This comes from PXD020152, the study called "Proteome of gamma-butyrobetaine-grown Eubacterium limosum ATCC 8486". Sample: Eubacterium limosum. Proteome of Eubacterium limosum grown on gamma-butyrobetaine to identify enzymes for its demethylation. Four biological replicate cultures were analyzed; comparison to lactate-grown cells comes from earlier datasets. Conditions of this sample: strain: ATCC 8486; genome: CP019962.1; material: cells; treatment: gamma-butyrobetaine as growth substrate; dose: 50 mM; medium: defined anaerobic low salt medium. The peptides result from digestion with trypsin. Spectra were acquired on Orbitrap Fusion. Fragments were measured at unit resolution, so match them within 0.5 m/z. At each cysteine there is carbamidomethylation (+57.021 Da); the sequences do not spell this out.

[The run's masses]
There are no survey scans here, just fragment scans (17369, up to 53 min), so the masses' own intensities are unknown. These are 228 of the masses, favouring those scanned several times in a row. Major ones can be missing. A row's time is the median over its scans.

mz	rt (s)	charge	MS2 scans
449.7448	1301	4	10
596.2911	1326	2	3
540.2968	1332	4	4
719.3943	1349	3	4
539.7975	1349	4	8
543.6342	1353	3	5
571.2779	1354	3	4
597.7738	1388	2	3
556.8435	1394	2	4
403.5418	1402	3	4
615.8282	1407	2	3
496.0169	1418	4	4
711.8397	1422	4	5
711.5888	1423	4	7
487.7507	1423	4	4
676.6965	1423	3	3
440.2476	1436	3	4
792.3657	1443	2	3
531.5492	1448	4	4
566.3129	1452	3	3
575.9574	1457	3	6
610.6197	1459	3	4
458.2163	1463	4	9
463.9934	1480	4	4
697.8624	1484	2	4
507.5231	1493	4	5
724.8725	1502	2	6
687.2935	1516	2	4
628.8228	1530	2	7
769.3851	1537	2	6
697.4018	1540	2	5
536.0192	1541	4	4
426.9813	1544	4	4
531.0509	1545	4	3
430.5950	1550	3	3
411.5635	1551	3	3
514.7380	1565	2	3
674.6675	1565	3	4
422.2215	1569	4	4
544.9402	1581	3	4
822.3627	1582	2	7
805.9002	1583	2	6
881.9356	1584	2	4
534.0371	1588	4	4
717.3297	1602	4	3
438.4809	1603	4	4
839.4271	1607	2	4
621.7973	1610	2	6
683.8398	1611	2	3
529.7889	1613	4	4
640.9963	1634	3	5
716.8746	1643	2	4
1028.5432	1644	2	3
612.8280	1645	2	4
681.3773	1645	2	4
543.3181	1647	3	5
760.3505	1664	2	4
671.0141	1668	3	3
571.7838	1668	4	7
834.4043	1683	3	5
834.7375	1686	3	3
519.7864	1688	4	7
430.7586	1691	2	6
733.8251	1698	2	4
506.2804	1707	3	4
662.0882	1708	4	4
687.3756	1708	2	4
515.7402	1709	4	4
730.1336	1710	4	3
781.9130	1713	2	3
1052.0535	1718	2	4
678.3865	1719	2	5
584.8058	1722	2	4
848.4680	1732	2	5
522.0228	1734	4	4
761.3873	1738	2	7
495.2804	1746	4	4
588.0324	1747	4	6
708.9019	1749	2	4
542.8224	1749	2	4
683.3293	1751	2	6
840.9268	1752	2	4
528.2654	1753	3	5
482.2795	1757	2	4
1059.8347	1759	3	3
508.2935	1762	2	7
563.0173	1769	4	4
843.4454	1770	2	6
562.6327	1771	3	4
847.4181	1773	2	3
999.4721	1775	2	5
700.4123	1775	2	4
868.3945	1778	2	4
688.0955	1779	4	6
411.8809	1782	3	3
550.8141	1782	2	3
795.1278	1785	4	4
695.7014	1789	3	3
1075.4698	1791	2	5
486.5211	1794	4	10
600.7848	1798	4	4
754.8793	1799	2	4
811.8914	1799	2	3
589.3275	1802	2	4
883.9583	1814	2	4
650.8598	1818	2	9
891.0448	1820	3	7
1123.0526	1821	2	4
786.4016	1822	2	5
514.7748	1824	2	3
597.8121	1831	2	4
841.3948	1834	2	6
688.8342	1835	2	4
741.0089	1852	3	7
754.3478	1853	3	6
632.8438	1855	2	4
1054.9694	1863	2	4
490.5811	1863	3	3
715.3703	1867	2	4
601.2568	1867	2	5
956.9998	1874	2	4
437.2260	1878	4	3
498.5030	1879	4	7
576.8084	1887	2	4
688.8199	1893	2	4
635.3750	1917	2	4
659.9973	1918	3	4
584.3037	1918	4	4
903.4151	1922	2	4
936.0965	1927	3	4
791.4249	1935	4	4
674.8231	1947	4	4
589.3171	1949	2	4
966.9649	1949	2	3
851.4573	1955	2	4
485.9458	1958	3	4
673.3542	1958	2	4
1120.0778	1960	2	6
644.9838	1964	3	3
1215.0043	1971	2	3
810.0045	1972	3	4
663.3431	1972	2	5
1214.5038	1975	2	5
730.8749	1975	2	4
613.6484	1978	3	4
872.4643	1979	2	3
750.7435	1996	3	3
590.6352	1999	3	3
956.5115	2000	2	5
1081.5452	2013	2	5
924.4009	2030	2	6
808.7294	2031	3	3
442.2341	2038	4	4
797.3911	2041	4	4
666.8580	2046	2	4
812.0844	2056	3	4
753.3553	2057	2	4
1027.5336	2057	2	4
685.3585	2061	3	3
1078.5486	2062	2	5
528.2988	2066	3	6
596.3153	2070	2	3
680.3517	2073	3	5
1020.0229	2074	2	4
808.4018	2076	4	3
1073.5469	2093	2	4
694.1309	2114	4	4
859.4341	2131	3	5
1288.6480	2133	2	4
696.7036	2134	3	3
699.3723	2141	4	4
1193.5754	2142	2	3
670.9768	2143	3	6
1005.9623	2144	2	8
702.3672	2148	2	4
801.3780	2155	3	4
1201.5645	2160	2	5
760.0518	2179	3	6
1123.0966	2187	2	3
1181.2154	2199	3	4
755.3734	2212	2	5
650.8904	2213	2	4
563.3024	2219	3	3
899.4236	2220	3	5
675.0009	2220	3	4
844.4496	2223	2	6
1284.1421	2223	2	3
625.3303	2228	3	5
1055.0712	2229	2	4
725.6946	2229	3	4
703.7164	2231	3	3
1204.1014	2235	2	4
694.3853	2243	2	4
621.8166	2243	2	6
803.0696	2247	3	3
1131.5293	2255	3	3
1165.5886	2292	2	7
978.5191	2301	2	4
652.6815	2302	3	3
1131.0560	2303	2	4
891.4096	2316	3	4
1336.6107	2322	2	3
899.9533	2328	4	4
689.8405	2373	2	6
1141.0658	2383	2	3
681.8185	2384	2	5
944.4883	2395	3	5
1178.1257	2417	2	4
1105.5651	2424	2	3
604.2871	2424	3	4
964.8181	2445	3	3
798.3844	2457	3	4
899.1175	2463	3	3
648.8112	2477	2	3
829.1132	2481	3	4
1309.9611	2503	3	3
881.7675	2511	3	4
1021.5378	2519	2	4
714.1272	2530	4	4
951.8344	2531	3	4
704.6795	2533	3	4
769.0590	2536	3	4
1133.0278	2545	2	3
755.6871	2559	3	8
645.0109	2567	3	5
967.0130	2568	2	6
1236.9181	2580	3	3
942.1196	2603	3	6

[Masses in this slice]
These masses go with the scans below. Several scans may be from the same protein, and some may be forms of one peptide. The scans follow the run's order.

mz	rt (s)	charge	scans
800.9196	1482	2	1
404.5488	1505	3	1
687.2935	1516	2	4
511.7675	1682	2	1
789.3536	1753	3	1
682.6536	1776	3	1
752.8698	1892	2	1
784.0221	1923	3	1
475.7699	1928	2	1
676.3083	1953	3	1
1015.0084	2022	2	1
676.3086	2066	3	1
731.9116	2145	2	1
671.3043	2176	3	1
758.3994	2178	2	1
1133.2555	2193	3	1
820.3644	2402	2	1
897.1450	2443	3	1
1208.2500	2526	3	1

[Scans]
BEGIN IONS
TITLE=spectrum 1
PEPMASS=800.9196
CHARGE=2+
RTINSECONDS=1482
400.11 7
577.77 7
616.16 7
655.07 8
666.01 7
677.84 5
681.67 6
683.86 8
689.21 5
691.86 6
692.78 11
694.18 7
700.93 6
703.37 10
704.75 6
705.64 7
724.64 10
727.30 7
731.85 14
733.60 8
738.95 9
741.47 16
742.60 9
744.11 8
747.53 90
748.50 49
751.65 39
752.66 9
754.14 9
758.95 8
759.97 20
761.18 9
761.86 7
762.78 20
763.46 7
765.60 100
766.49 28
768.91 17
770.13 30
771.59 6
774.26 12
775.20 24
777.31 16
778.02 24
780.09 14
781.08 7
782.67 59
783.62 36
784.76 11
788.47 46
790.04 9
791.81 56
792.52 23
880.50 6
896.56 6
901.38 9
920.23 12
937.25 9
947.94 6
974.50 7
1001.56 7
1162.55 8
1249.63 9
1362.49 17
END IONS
Peaks accounted for:
- y6, 703.37
- y9, 974.50
- y11, 1162.55
- y12, 1249.63
- y13, 1362.49
- b9-H2O, 880.50
- precursor-H2O++, 791.81
Likeliest peptide: HTLSTSGTIAENTLR [highly likely, 90%]
Protein: DeoR/GlpR family DNA-binding transcription regulator (B2M23_18280, A0AAC9QX64)

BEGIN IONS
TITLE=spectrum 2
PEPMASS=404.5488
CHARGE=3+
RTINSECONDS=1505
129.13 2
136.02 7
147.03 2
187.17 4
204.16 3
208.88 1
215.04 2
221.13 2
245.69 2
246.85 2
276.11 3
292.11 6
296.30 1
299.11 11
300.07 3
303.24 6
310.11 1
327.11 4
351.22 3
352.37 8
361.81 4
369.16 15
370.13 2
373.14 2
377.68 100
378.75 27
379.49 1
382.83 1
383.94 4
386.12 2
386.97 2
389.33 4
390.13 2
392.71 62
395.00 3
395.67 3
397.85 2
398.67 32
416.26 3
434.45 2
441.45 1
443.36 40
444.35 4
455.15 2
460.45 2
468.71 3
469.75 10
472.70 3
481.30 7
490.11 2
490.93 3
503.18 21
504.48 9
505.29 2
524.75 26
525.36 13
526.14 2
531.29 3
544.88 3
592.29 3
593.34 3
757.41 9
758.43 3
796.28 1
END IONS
Peaks accounted for:
- y1, 147.03
- y2, 204.16
- y3, 303.24
- y4, 416.26
- y5, 531.29
- y7, 757.41
- y8++, 443.36
- b2, 327.11
- b8++, 504.48
- y1-H2O, 129.13
- a2, 299.11
- y7 isotope, 758.43
Likeliest peptide: YYKPEDLVGK [almost certain, 99%]
Protein: Methionine--tRNA ligase (metG, A0AAC9QRZ1)

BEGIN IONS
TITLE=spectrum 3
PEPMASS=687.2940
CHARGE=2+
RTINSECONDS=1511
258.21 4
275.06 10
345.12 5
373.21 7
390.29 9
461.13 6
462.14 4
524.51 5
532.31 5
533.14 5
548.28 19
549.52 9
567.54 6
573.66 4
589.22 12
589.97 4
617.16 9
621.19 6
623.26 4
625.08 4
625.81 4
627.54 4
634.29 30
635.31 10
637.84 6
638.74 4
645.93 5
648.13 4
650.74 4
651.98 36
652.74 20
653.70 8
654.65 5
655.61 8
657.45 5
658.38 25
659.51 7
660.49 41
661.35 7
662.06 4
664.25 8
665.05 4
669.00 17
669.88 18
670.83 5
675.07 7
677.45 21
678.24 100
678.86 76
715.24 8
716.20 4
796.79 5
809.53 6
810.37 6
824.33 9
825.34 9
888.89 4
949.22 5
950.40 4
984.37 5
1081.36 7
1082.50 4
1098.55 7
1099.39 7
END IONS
Peaks accounted for:
- y2, 275.06
- y5, 548.28
- y6, 677.45
- y7, 824.33
- y10, 1098.55
- b10, 1099.39
- b5-H2O, 532.31
- b5-NH3, 533.14
- y3 or b4, 390.29
- precursor-H2O++, 678.24
Likeliest peptide: QFGGCFESADQK [almost certain, 99%]
Protein: short-chain-enoyl-CoA hydratase (B2M23_01190, A0AAC9QRI4)

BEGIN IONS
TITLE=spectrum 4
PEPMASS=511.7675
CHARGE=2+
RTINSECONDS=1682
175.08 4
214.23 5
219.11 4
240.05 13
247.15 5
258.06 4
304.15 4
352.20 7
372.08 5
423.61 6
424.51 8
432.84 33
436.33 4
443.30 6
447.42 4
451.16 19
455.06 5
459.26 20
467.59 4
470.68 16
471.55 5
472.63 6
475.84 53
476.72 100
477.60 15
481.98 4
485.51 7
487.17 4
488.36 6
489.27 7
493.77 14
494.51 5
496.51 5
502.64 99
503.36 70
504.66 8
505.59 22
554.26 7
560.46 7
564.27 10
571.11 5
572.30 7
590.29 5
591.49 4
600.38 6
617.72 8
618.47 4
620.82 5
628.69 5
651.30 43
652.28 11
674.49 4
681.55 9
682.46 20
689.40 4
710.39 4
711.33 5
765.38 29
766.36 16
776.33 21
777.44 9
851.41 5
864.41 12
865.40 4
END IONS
Peaks accounted for:
- y1, 175.08
- y2, 304.15
- y3, 451.16
- y4, 564.27
- y5, 651.30
- y6, 765.38
- y7, 864.41
- y7++, 432.84
- y8++, 476.72
- b3, 258.06
- b4, 372.08
- b5, 459.26
- b6, 572.30
- b3-H2O, 240.05
- b6-H2O, 554.26
- precursor-H2O++, 502.64
- y5 isotope, 652.28
- y6 isotope, 766.36
- y7 isotope, 865.40
Likeliest peptide: ASVNSLFER [almost certain, 99%]
Protein: Polysaccharide biosynthesis protein CapD-like domain-containing protein (B2M23_14030, A0AAC9W3Z8)

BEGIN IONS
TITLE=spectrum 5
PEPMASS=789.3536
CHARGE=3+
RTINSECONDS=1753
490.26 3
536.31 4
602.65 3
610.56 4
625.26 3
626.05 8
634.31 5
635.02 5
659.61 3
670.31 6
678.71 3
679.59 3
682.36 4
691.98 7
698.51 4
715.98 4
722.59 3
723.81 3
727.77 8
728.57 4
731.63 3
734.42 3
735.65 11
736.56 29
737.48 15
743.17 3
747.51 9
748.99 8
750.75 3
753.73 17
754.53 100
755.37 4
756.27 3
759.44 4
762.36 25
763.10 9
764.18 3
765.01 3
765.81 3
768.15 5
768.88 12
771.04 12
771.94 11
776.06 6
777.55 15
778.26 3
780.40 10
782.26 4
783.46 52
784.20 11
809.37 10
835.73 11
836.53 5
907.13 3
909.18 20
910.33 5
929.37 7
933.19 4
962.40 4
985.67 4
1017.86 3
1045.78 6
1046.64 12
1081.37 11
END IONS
Peaks accounted for:
- y4, 536.31
- y14++, 771.04
- y16++, 909.18
- b7-NH3, 809.37
- b10-H2O, 1081.37
- y15++ or b15-H2O++, 835.73
- precursor-H2O+++, 783.46
Likeliest peptide: QFGGCFESADQKEGM[+15.9949]AAFLEK [almost certain, 99%]
Protein: short-chain-enoyl-CoA hydratase (B2M23_01190, A0AAC9QRI4)

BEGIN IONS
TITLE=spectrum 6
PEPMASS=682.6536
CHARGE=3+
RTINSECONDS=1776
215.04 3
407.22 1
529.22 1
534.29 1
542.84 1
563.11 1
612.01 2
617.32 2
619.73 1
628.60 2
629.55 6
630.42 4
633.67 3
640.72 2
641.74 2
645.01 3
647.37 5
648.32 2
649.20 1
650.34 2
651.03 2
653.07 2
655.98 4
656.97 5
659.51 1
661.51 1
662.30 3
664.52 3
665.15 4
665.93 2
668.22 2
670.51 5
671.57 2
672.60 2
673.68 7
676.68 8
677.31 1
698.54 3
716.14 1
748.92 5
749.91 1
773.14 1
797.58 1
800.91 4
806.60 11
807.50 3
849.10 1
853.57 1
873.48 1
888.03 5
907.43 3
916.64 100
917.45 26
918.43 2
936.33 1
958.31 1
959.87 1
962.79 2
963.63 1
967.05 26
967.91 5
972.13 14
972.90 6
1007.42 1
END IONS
Peaks accounted for:
- y9, 972.13
- y12++, 698.54
- y13++, 748.92
- y14++, 806.60
- y15++, 888.03
- y16++, 916.64
- y17++, 967.05
- b2, 215.04
- precursor-H2O+++, 676.68
Likeliest peptide: LTGYDTYFLTGTDEHGQK [almost certain, 99%]
Protein: Methionine--tRNA ligase (metG, A0AAC9QRZ1)

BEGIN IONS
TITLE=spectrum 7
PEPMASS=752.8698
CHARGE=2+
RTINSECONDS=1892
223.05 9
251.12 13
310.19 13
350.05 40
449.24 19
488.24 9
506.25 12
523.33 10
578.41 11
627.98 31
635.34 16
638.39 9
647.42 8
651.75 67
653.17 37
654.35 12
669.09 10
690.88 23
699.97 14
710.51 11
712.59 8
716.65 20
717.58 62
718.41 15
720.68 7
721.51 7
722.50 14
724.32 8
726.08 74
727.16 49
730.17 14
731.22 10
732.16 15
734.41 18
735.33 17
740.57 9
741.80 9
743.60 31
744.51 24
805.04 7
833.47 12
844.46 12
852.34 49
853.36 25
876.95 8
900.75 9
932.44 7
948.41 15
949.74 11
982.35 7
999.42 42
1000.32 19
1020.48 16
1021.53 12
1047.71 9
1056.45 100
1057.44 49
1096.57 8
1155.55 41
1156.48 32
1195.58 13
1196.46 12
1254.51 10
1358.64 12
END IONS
Peaks accounted for:
- y2, 310.19
- y4, 523.33
- y5, 638.39
- y7, 852.34
- y8, 999.42
- y9, 1056.45
- y10, 1155.55
- y10++, 578.41
- y11, 1254.51
- y11++, 627.98
- b2, 251.12
- b3, 350.05
- b4, 449.24
- b5, 506.25
- b6, 653.17
- b10, 1096.57
- b11, 1195.58
- b12, 1358.64
- b5-H2O, 488.24
- b6-H2O, 635.34
- b7-H2O, 734.41
- a2, 223.05
- a7, 724.32
- precursor-H2O++, 743.60
- b6 isotope, 654.35
- y7 isotope, 853.36
- y8 isotope, 1000.32
- y9 isotope, 1057.44
- y10 isotope, 1156.48
Likeliest peptide: SYVVGFVDDNVYK [almost certain, 99%]
Protein: Polysaccharide biosynthesis protein CapD-like domain-containing protein (B2M23_14030, A0AAC9W3Z8)

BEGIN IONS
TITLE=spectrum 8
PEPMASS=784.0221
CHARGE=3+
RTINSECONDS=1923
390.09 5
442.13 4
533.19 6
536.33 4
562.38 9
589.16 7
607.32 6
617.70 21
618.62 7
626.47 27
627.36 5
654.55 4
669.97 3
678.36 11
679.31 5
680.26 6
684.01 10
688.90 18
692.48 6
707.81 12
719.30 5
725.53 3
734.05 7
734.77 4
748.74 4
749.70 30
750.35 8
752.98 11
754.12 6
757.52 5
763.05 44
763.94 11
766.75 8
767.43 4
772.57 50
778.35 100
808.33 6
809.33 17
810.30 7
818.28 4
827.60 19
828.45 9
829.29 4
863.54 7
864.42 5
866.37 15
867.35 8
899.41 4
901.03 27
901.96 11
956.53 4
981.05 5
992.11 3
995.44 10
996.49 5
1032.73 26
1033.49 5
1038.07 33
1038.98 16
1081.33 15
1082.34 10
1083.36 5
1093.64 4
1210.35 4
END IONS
Relative to scan 5, this peptide measures about 15.99 Da lighter. Recurring here: that scan's y4. Shifted by that mass, divided by the ion's charge: scan 5's y14++ to 763.05, y16++ to 901.03.
Peaks accounted for:
- y4, 536.33
- y5, 607.32
- y7, 809.33
- y8, 866.37
- y9, 995.44
- y10++, 562.38
- y11++, 626.47
- y12++, 684.01
- y13++, 719.30
- y14++, 763.05
- y15++, 827.60
- y16++, 901.03
- y17++, 981.05
- b4, 390.09
- b5-NH3, 533.19
- b6-NH3, 680.26
- b7-H2O, 808.33
- b10-H2O, 1081.33
- y6 or b12++, 678.36
- y19++ or b19++, 1038.07
- precursor-H2O+++, 778.35
- y7 isotope, 810.30
- y8 isotope, 867.35
- y9 isotope, 996.49
- b10-H2O isotope, 1082.34
Likeliest peptide: QFGGCFESADQKEGMAAFLEK [almost certain, 99%]
Protein: short-chain-enoyl-CoA hydratase (B2M23_01190, A0AAC9QRI4)

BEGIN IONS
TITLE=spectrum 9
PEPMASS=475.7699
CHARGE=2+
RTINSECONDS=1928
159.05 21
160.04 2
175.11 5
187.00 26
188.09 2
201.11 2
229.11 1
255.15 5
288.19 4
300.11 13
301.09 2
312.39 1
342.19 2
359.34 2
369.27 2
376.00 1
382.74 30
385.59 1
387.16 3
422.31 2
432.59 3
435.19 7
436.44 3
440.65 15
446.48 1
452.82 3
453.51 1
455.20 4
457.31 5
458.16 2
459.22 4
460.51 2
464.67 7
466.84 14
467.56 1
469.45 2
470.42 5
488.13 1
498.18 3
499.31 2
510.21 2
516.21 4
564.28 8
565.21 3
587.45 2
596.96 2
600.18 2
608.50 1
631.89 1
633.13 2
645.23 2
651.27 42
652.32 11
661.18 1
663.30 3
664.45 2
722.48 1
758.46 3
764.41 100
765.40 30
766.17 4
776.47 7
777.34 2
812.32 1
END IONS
Peaks accounted for:
- y1, 175.11
- y2, 288.19
- y3, 435.19
- y4, 564.28
- y5, 651.27
- y6, 764.41
- y6++, 382.74
- b2, 187.00
- b3, 300.11
- b4, 387.16
- b5, 516.21
- b6, 663.30
- b7, 776.47
- b5-H2O, 498.18
- b7-H2O, 758.46
- a2, 159.05
- precursor-H2O++, 466.84
- y4 isotope, 565.21
- y5 isotope, 652.32
- b6 isotope, 664.45
- y6 isotope, 765.40
- b7 isotope, 777.34
Likeliest peptide: SVISEFIR [almost certain, 99%]
Protein: Polysaccharide biosynthesis protein CapD-like domain-containing protein (B2M23_14030, A0AAC9W3Z8)

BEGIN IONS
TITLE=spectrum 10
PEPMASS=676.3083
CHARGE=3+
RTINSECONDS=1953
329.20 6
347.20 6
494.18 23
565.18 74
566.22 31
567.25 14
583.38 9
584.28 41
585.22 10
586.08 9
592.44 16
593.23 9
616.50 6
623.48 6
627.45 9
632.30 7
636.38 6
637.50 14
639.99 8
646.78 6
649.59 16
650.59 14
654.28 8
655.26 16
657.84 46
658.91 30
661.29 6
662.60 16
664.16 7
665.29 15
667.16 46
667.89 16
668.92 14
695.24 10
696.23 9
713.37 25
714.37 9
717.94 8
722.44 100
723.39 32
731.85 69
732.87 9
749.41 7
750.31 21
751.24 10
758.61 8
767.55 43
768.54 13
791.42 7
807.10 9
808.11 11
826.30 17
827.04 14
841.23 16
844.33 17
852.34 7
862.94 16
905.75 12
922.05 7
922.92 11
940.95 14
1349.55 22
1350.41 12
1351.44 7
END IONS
Peaks accounted for:
- y3, 347.20
- y4, 494.18
- y5, 565.18
- y7, 749.41
- y11++, 592.44
- y12++, 657.84
- y13++, 722.44
- y17++, 922.05
- b6, 584.28
- b8, 844.33
- b12++, 639.99
- b13, 1349.55
- b14++, 731.85
- b15++, 767.55
- b18++, 940.95
- y3-H2O, 329.20
- y6-NH3, 661.29
- y11-H2O++, 583.38
- b7-H2O, 695.24
- b8-H2O, 826.30
- b7 or y13-H2O++, 713.37
- y5 isotope, 566.22
- b6 isotope, 585.22
- b13 isotope, 1350.41
Likeliest peptide: AINDGLEMGM[+15.9949]DDAIAFEAK [almost certain, 98%]
Protein: short-chain-enoyl-CoA hydratase (B2M23_01190, A0AAC9QRI4)

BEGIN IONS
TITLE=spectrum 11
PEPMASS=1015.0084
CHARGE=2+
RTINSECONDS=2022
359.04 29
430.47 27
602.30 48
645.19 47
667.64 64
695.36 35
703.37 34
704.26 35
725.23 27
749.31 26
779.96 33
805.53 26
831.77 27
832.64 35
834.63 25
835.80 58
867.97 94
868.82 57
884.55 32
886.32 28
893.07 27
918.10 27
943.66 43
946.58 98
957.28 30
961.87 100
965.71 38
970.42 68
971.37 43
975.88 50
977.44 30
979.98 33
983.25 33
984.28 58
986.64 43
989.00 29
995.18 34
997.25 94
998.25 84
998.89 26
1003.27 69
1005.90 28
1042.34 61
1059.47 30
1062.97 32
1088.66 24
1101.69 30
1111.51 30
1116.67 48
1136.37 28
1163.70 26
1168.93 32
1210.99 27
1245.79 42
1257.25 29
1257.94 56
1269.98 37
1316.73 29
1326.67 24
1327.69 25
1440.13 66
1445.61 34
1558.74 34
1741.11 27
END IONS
Peaks accounted for:
- y3, 359.04
- y4, 430.47
- y6, 602.30
- y7, 703.37
- y8, 832.64
- y9, 946.58
- y10, 1059.47
- y11, 1116.67
- y12, 1245.79
- y13, 1316.73
- y14, 1445.61
- y15, 1558.74
- y15++, 779.96
- y17++, 893.07
- b9, 970.42
- b12, 1326.67
- precursor-H2O++, 1005.90
- b9 isotope, 971.37
- b12 isotope, 1327.69
Likeliest peptide: EDLIIEAEGLNETN[+0.9840]GAALR [highly likely, 95%]
Protein: Phage portal protein (B2M23_00030, A0AAC9QQW0)

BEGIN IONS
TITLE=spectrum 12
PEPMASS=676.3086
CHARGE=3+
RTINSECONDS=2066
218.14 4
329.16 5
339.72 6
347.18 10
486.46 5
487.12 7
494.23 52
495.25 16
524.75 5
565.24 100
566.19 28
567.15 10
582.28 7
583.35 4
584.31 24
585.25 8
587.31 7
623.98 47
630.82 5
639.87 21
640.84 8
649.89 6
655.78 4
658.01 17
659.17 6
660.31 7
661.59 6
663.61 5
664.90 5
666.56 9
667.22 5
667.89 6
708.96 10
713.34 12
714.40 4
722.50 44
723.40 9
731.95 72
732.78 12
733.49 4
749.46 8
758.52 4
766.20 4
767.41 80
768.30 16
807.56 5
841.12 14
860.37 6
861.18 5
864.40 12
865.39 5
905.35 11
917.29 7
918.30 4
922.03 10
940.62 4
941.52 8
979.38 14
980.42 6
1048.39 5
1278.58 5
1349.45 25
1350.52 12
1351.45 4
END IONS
Same precursor as scan 10, but 2 min later. A modification may sit on another residue here, which would move the fragments between the two sites. Shared peaks include scan 10's b15++, y3, y4, y5, y7, y12++, y13++ and y17++.
Peaks accounted for:
- y2, 218.14
- y3, 347.18
- y4, 494.23
- y5, 565.24
- y6++, 339.72
- y7, 749.46
- y8, 864.40
- y9, 979.38
- y12++, 658.01
- y13++, 722.50
- y15++, 807.56
- y17++, 922.03
- b6, 584.31
- b7, 713.34
- b8, 860.37
- b9, 917.29
- b10, 1048.39
- b10++, 524.75
- b11++, 582.28
- b12, 1278.58
- b12++, 639.87
- b13, 1349.45
- b14++, 731.95
- b15++, 767.41
- b16++, 841.12
- b17++, 905.35
- y3-H2O, 329.16
- y6-H2O, 660.31
- b12-H2O++, 630.82
- y4 isotope, 495.25
- y5 isotope, 566.19
- b6 isotope, 585.25
- b7 isotope, 714.40
- y8 isotope, 865.39
- b9 isotope, 918.30
- y9 isotope, 980.42
- b13 isotope, 1350.52
Likeliest peptide: AINDGLEM[+15.9949]GMDDAIAFEAK [highly likely, 95%]
Protein: short-chain-enoyl-CoA hydratase (B2M23_01190, A0AAC9QRI4)

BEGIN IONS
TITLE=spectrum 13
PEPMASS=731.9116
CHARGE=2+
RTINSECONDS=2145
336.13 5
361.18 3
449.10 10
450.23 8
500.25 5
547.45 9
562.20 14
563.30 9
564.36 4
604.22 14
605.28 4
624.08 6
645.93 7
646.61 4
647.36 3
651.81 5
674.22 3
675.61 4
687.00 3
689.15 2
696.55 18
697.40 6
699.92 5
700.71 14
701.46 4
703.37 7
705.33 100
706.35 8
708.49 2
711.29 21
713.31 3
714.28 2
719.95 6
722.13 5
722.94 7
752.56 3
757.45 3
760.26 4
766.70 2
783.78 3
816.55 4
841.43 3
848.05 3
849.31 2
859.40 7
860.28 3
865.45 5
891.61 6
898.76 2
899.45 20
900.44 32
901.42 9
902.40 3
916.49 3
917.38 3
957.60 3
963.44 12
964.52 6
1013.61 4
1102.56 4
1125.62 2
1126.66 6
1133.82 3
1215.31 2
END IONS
Peaks accounted for:
- y3, 361.18
- y6, 604.22
- y7, 703.37
- y9, 963.44
- b5, 500.25
- b6, 647.36
- b7, 760.26
- b8, 859.40
- b9, 916.49
- b11, 1102.56
- b8-H2O, 841.43
- b9-NH3, 899.45
- y6 isotope, 605.28
- b8 isotope, 860.28
- b9 isotope, 917.38
- y9 isotope, 964.52
Likeliest peptide: SEIGIFLVGGEITK [almost certain, 99%]
Protein: DeoR/GlpR family DNA-binding transcription regulator (B2M23_18280, A0AAC9QX64)

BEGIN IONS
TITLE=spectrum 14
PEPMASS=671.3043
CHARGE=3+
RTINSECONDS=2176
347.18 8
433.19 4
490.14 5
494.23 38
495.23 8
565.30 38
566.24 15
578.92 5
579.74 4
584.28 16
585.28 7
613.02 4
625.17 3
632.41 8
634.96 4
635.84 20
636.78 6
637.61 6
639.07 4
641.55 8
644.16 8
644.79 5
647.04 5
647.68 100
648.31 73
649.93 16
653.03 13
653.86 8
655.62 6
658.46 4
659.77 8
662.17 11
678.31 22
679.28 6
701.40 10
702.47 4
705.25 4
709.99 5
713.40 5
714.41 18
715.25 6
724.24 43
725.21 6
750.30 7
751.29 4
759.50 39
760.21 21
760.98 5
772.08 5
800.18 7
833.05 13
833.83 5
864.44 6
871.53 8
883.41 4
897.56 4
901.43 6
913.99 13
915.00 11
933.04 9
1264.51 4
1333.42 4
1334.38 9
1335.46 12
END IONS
Peaks accounted for:
- y3, 347.18
- y4, 494.23
- y5, 565.30
- y6, 678.31
- y8, 864.44
- y9++, 490.14
- y11++, 584.28
- y12++, 649.93
- b12++, 632.41
- b13, 1334.38
- b14++, 724.24
- b15++, 759.50
- y13++ or b7, 714.41
- y4 isotope, 495.23
- y5 isotope, 566.24
- y6 isotope, 679.28
Likeliest peptide: AIN[+0.9840]DGLEMGMDDAIAFEAK [about even, 45%]; else AINDGLEMGMDDAIAFEAK with an M+1 precursor [less likely, 10%]
Protein: short-chain-enoyl-CoA hydratase (B2M23_01190, A0AAC9QRI4), if the peptide is right

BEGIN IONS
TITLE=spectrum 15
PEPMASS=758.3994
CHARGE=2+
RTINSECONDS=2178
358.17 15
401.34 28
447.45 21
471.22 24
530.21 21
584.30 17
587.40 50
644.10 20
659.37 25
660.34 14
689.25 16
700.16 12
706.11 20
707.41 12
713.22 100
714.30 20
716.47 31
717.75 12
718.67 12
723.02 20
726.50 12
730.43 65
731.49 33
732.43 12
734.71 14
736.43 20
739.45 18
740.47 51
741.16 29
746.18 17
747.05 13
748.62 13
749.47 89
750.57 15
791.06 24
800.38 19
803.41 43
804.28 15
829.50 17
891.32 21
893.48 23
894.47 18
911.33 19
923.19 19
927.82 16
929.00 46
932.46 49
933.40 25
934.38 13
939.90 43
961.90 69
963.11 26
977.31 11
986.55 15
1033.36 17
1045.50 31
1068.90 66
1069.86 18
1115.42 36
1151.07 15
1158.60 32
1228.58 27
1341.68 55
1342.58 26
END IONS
Peaks accounted for:
- y3, 401.34
- y4, 530.21
- y5, 587.40
- y6, 716.47
- y7, 803.41
- y8, 932.46
- y9, 1045.50
- y10, 1158.60
- b3, 358.17
- b4, 471.22
- b5, 584.30
- b6, 713.22
- b7, 800.38
- b9, 986.55
- b10, 1115.42
- b11, 1228.58
- b12, 1341.68
- b8-H2O, 911.33
- precursor-H2O++, 749.47
- b6 isotope, 714.30
- y7 isotope, 804.28
- y8 isotope, 933.40
- b12 isotope, 1342.58
Likeliest peptide: DLELLESEGELLR [almost certain, 99%]
Protein: DeoR/GlpR family DNA-binding transcription regulator (B2M23_18280, A0AAC9QX64)

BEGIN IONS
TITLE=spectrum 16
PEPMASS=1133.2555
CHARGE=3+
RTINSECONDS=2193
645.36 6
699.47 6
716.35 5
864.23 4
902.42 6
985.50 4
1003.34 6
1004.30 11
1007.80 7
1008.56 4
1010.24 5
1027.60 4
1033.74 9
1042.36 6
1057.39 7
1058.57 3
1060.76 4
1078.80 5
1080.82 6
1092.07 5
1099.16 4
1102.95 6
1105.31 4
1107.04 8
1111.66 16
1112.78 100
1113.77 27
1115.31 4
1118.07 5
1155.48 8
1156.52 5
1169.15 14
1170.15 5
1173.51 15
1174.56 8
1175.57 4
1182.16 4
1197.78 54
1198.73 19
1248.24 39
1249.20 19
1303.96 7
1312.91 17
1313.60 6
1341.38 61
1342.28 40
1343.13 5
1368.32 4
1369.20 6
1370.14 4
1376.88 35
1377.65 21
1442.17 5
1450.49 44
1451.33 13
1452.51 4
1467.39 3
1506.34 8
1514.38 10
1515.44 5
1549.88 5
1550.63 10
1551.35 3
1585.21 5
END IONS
Peaks accounted for:
- y20++, 1007.80
- y22++, 1112.78
- y23++, 1169.15
- y24++, 1197.78
- y25++, 1248.24
- y26++, 1312.91
- y27++, 1341.38
- y28++, 1376.88
- y29++, 1450.49
- y30++, 1514.38
- y31++, 1549.88
- y31+++, 1033.74
- y32++, 1585.21
- b6, 645.36
- b7, 716.35
- b9, 902.42
- b10, 1003.34
- b12, 1173.51
- b10-H2O, 985.50
- b12-H2O, 1155.48
- b12 isotope, 1174.56
Likeliest peptide: NLAAQFAGETGIPISSLGVIHDNPASAEAIYAAK with an M+1 precursor [highly likely, 90%]
Protein: Phage portal protein (B2M23_00030, A0AAC9QQW0)

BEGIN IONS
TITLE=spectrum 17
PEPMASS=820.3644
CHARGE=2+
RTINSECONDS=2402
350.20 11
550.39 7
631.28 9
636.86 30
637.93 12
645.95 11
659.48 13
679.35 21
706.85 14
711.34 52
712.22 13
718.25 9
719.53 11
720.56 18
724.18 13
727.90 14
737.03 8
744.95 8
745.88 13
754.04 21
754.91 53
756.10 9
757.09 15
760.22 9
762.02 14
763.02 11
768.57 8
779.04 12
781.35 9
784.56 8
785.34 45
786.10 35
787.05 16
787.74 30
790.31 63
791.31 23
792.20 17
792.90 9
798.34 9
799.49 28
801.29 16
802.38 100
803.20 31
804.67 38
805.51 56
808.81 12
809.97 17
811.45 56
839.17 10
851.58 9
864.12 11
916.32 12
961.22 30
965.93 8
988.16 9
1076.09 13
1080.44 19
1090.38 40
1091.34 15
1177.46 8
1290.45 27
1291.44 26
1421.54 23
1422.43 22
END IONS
Peaks accounted for:
- y3, 350.20
- y5, 550.39
- y6, 679.35
- b9, 961.22
- b10, 1090.38
- b11, 1177.46
- b12, 1290.45
- b13, 1421.54
- precursor-H2O++, 811.45
- b10 isotope, 1091.34
- b12 isotope, 1291.44
- b13 isotope, 1422.43
Likeliest peptide: ALGCSDDEIESLMSI [highly likely, 90%]
Protein: CoA transferase (B2M23_10465, A0AAC9QUI0)

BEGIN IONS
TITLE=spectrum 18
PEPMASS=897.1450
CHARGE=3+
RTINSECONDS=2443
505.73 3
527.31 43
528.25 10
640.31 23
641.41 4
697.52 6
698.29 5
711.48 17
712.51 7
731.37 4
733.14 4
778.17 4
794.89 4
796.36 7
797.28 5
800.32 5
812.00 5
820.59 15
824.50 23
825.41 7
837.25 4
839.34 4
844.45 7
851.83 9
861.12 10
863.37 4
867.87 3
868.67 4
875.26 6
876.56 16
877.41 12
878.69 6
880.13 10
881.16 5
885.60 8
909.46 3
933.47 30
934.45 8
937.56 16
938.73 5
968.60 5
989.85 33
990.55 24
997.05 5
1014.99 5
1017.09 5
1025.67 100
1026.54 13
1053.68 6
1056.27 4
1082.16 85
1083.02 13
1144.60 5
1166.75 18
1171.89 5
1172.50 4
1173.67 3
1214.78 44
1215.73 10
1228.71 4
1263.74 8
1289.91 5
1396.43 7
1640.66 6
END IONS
Peaks accounted for:
- y5, 527.31
- y6, 640.31
- y7, 711.48
- y8, 824.50
- y9, 937.56
- y18++, 997.05
- y19++, 1053.68
- y21++, 1166.75
- b7, 796.36
- b14++, 820.59
- b16++, 933.47
- b17++, 989.85
- b18++, 1025.67
- b19++, 1082.16
- b15-H2O++, 867.87
- b22-H2O++, 1214.78
- y5 isotope, 528.25
- y6 isotope, 641.41
- y7 isotope, 712.51
- y9 isotope, 938.73
Likeliest peptide: EDIPEIVEDEQVNEIIIALPSVPK [highly likely, 90%]
Protein: Polysaccharide biosynthesis protein CapD-like domain-containing protein (B2M23_14030, A0AAC9W3Z8)

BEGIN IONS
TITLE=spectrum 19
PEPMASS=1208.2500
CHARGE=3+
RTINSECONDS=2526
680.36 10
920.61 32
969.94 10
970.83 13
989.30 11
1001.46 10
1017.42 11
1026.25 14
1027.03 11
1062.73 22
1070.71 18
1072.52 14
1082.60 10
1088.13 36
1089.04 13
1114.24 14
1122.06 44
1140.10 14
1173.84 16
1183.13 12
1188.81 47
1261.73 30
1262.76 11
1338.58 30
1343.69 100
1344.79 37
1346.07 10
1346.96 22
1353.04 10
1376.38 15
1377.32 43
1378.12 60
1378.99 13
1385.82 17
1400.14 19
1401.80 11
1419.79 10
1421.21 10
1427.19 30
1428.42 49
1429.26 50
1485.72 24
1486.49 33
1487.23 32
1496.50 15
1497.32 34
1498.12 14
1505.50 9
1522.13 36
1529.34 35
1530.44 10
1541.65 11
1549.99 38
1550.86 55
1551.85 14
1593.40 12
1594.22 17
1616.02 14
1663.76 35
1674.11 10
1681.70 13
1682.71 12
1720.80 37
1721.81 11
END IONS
Peaks accounted for:
- y9, 1001.46
- y10, 1072.52
- y18++, 969.94
- y19++, 1026.25
- y20++, 1082.60
- y21++, 1140.10
- y23++, 1261.73
- y25++, 1400.14
- y26++, 1428.42
- y27++, 1485.72
- y29++, 1549.99
- y30+++, 1088.13
- y31++ or b31++, 1681.70
Likeliest peptide: EMTYGADGIYNEDLLVSHINSDLANDLGNLLSR [highly likely, 90%]
Protein: Methionine--tRNA ligase (metG, A0AAC9QRZ1)

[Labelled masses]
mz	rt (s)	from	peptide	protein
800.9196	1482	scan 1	HTLSTSGTIAENTLR	DeoR/GlpR family DNA-binding transcription regulator (A0AAC9QX64)
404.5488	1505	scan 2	YYKPEDLVGK	metG
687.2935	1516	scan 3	QFGGCFESADQK	short-chain-enoyl-CoA hydratase (A0AAC9QRI4)
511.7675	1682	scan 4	ASVNSLFER	Polysaccharide biosynthesis protein CapD-like domain-containing protein (A0AAC9W3Z8)
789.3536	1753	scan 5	QFGGCFESADQKEGM[+15.9949]AAFLEK	short-chain-enoyl-CoA hydratase (A0AAC9QRI4)
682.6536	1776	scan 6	LTGYDTYFLTGTDEHGQK	metG
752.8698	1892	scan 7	SYVVGFVDDNVYK	Polysaccharide biosynthesis protein CapD-like domain-containing protein (A0AAC9W3Z8)
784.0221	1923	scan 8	QFGGCFESADQKEGMAAFLEK	short-chain-enoyl-CoA hydratase (A0AAC9QRI4)
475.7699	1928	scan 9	SVISEFIR	Polysaccharide biosynthesis protein CapD-like domain-containing protein (A0AAC9W3Z8)
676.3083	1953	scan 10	AINDGLEMGM[+15.9949]DDAIAFEAK	short-chain-enoyl-CoA hydratase (A0AAC9QRI4)
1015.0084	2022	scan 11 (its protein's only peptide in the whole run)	EDLIIEAEGLNETN[+0.9840]GAALR	Phage portal protein (A0AAC9QQW0) (rests on one peptide)
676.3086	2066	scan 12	AINDGLEM[+15.9949]GMDDAIAFEAK	short-chain-enoyl-CoA hydratase (A0AAC9QRI4)
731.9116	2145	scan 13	SEIGIFLVGGEITK	DeoR/GlpR family DNA-binding transcription regulator (A0AAC9QX64)
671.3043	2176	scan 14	AIN[+0.9840]DGLEMGMDDAIAFEAK (only a guess)	short-chain-enoyl-CoA hydratase (A0AAC9QRI4), if the peptide is right
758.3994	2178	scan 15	DLELLESEGELLR	DeoR/GlpR family DNA-binding transcription regulator (A0AAC9QX64)
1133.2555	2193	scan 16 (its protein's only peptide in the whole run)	NLAAQFAGETGIPISSLGVIHDNPASAEAIYAAK with an M+1 precursor	Phage portal protein (A0AAC9QQW0) (rests on one peptide)
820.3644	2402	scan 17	ALGCSDDEIESLMSI	CoA transferase (A0AAC9QUI0)
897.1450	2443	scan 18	EDIPEIVEDEQVNEIIIALPSVPK	Polysaccharide biosynthesis protein CapD-like domain-containing protein (A0AAC9W3Z8)
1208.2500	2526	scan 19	EMTYGADGIYNEDLLVSHINSDLANDLGNLLSR	metG

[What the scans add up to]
- Scans 1, 13 and 15: 3 peptides of DeoR/GlpR family DNA-binding transcription regulator (B2M23_18280, A0AAC9QX64). These scans cover residues 38-50 and 134-162 of its 254 residues.
- Scans 2, 6 and 19: 3 peptides of Methionine--tRNA ligase (metG, A0AAC9QRZ1). These scans cover residues 40-57, 329-361 and 590-599 of its 647 residues.
- Scans 3, 5, 8, 10 and 12: 3 peptides of short-chain-enoyl-CoA hydratase (B2M23_01190, A0AAC9QRI4). These scans cover residues 210-249 of its 258 residues. Scan 14 may belong here too.
- Scans 4, 7, 9 and 18: 4 peptides of Polysaccharide biosynthesis protein CapD-like domain-containing protein (B2M23_14030, A0AAC9W3Z8). These scans cover residues 170-182, 197-220, 275-282 and 356-364 of its 624 residues.
- Scans 11 and 16: 2 peptides of Phage portal protein (B2M23_00030, A0AAC9QQW0). These scans cover residues 319-371 of its 475 residues.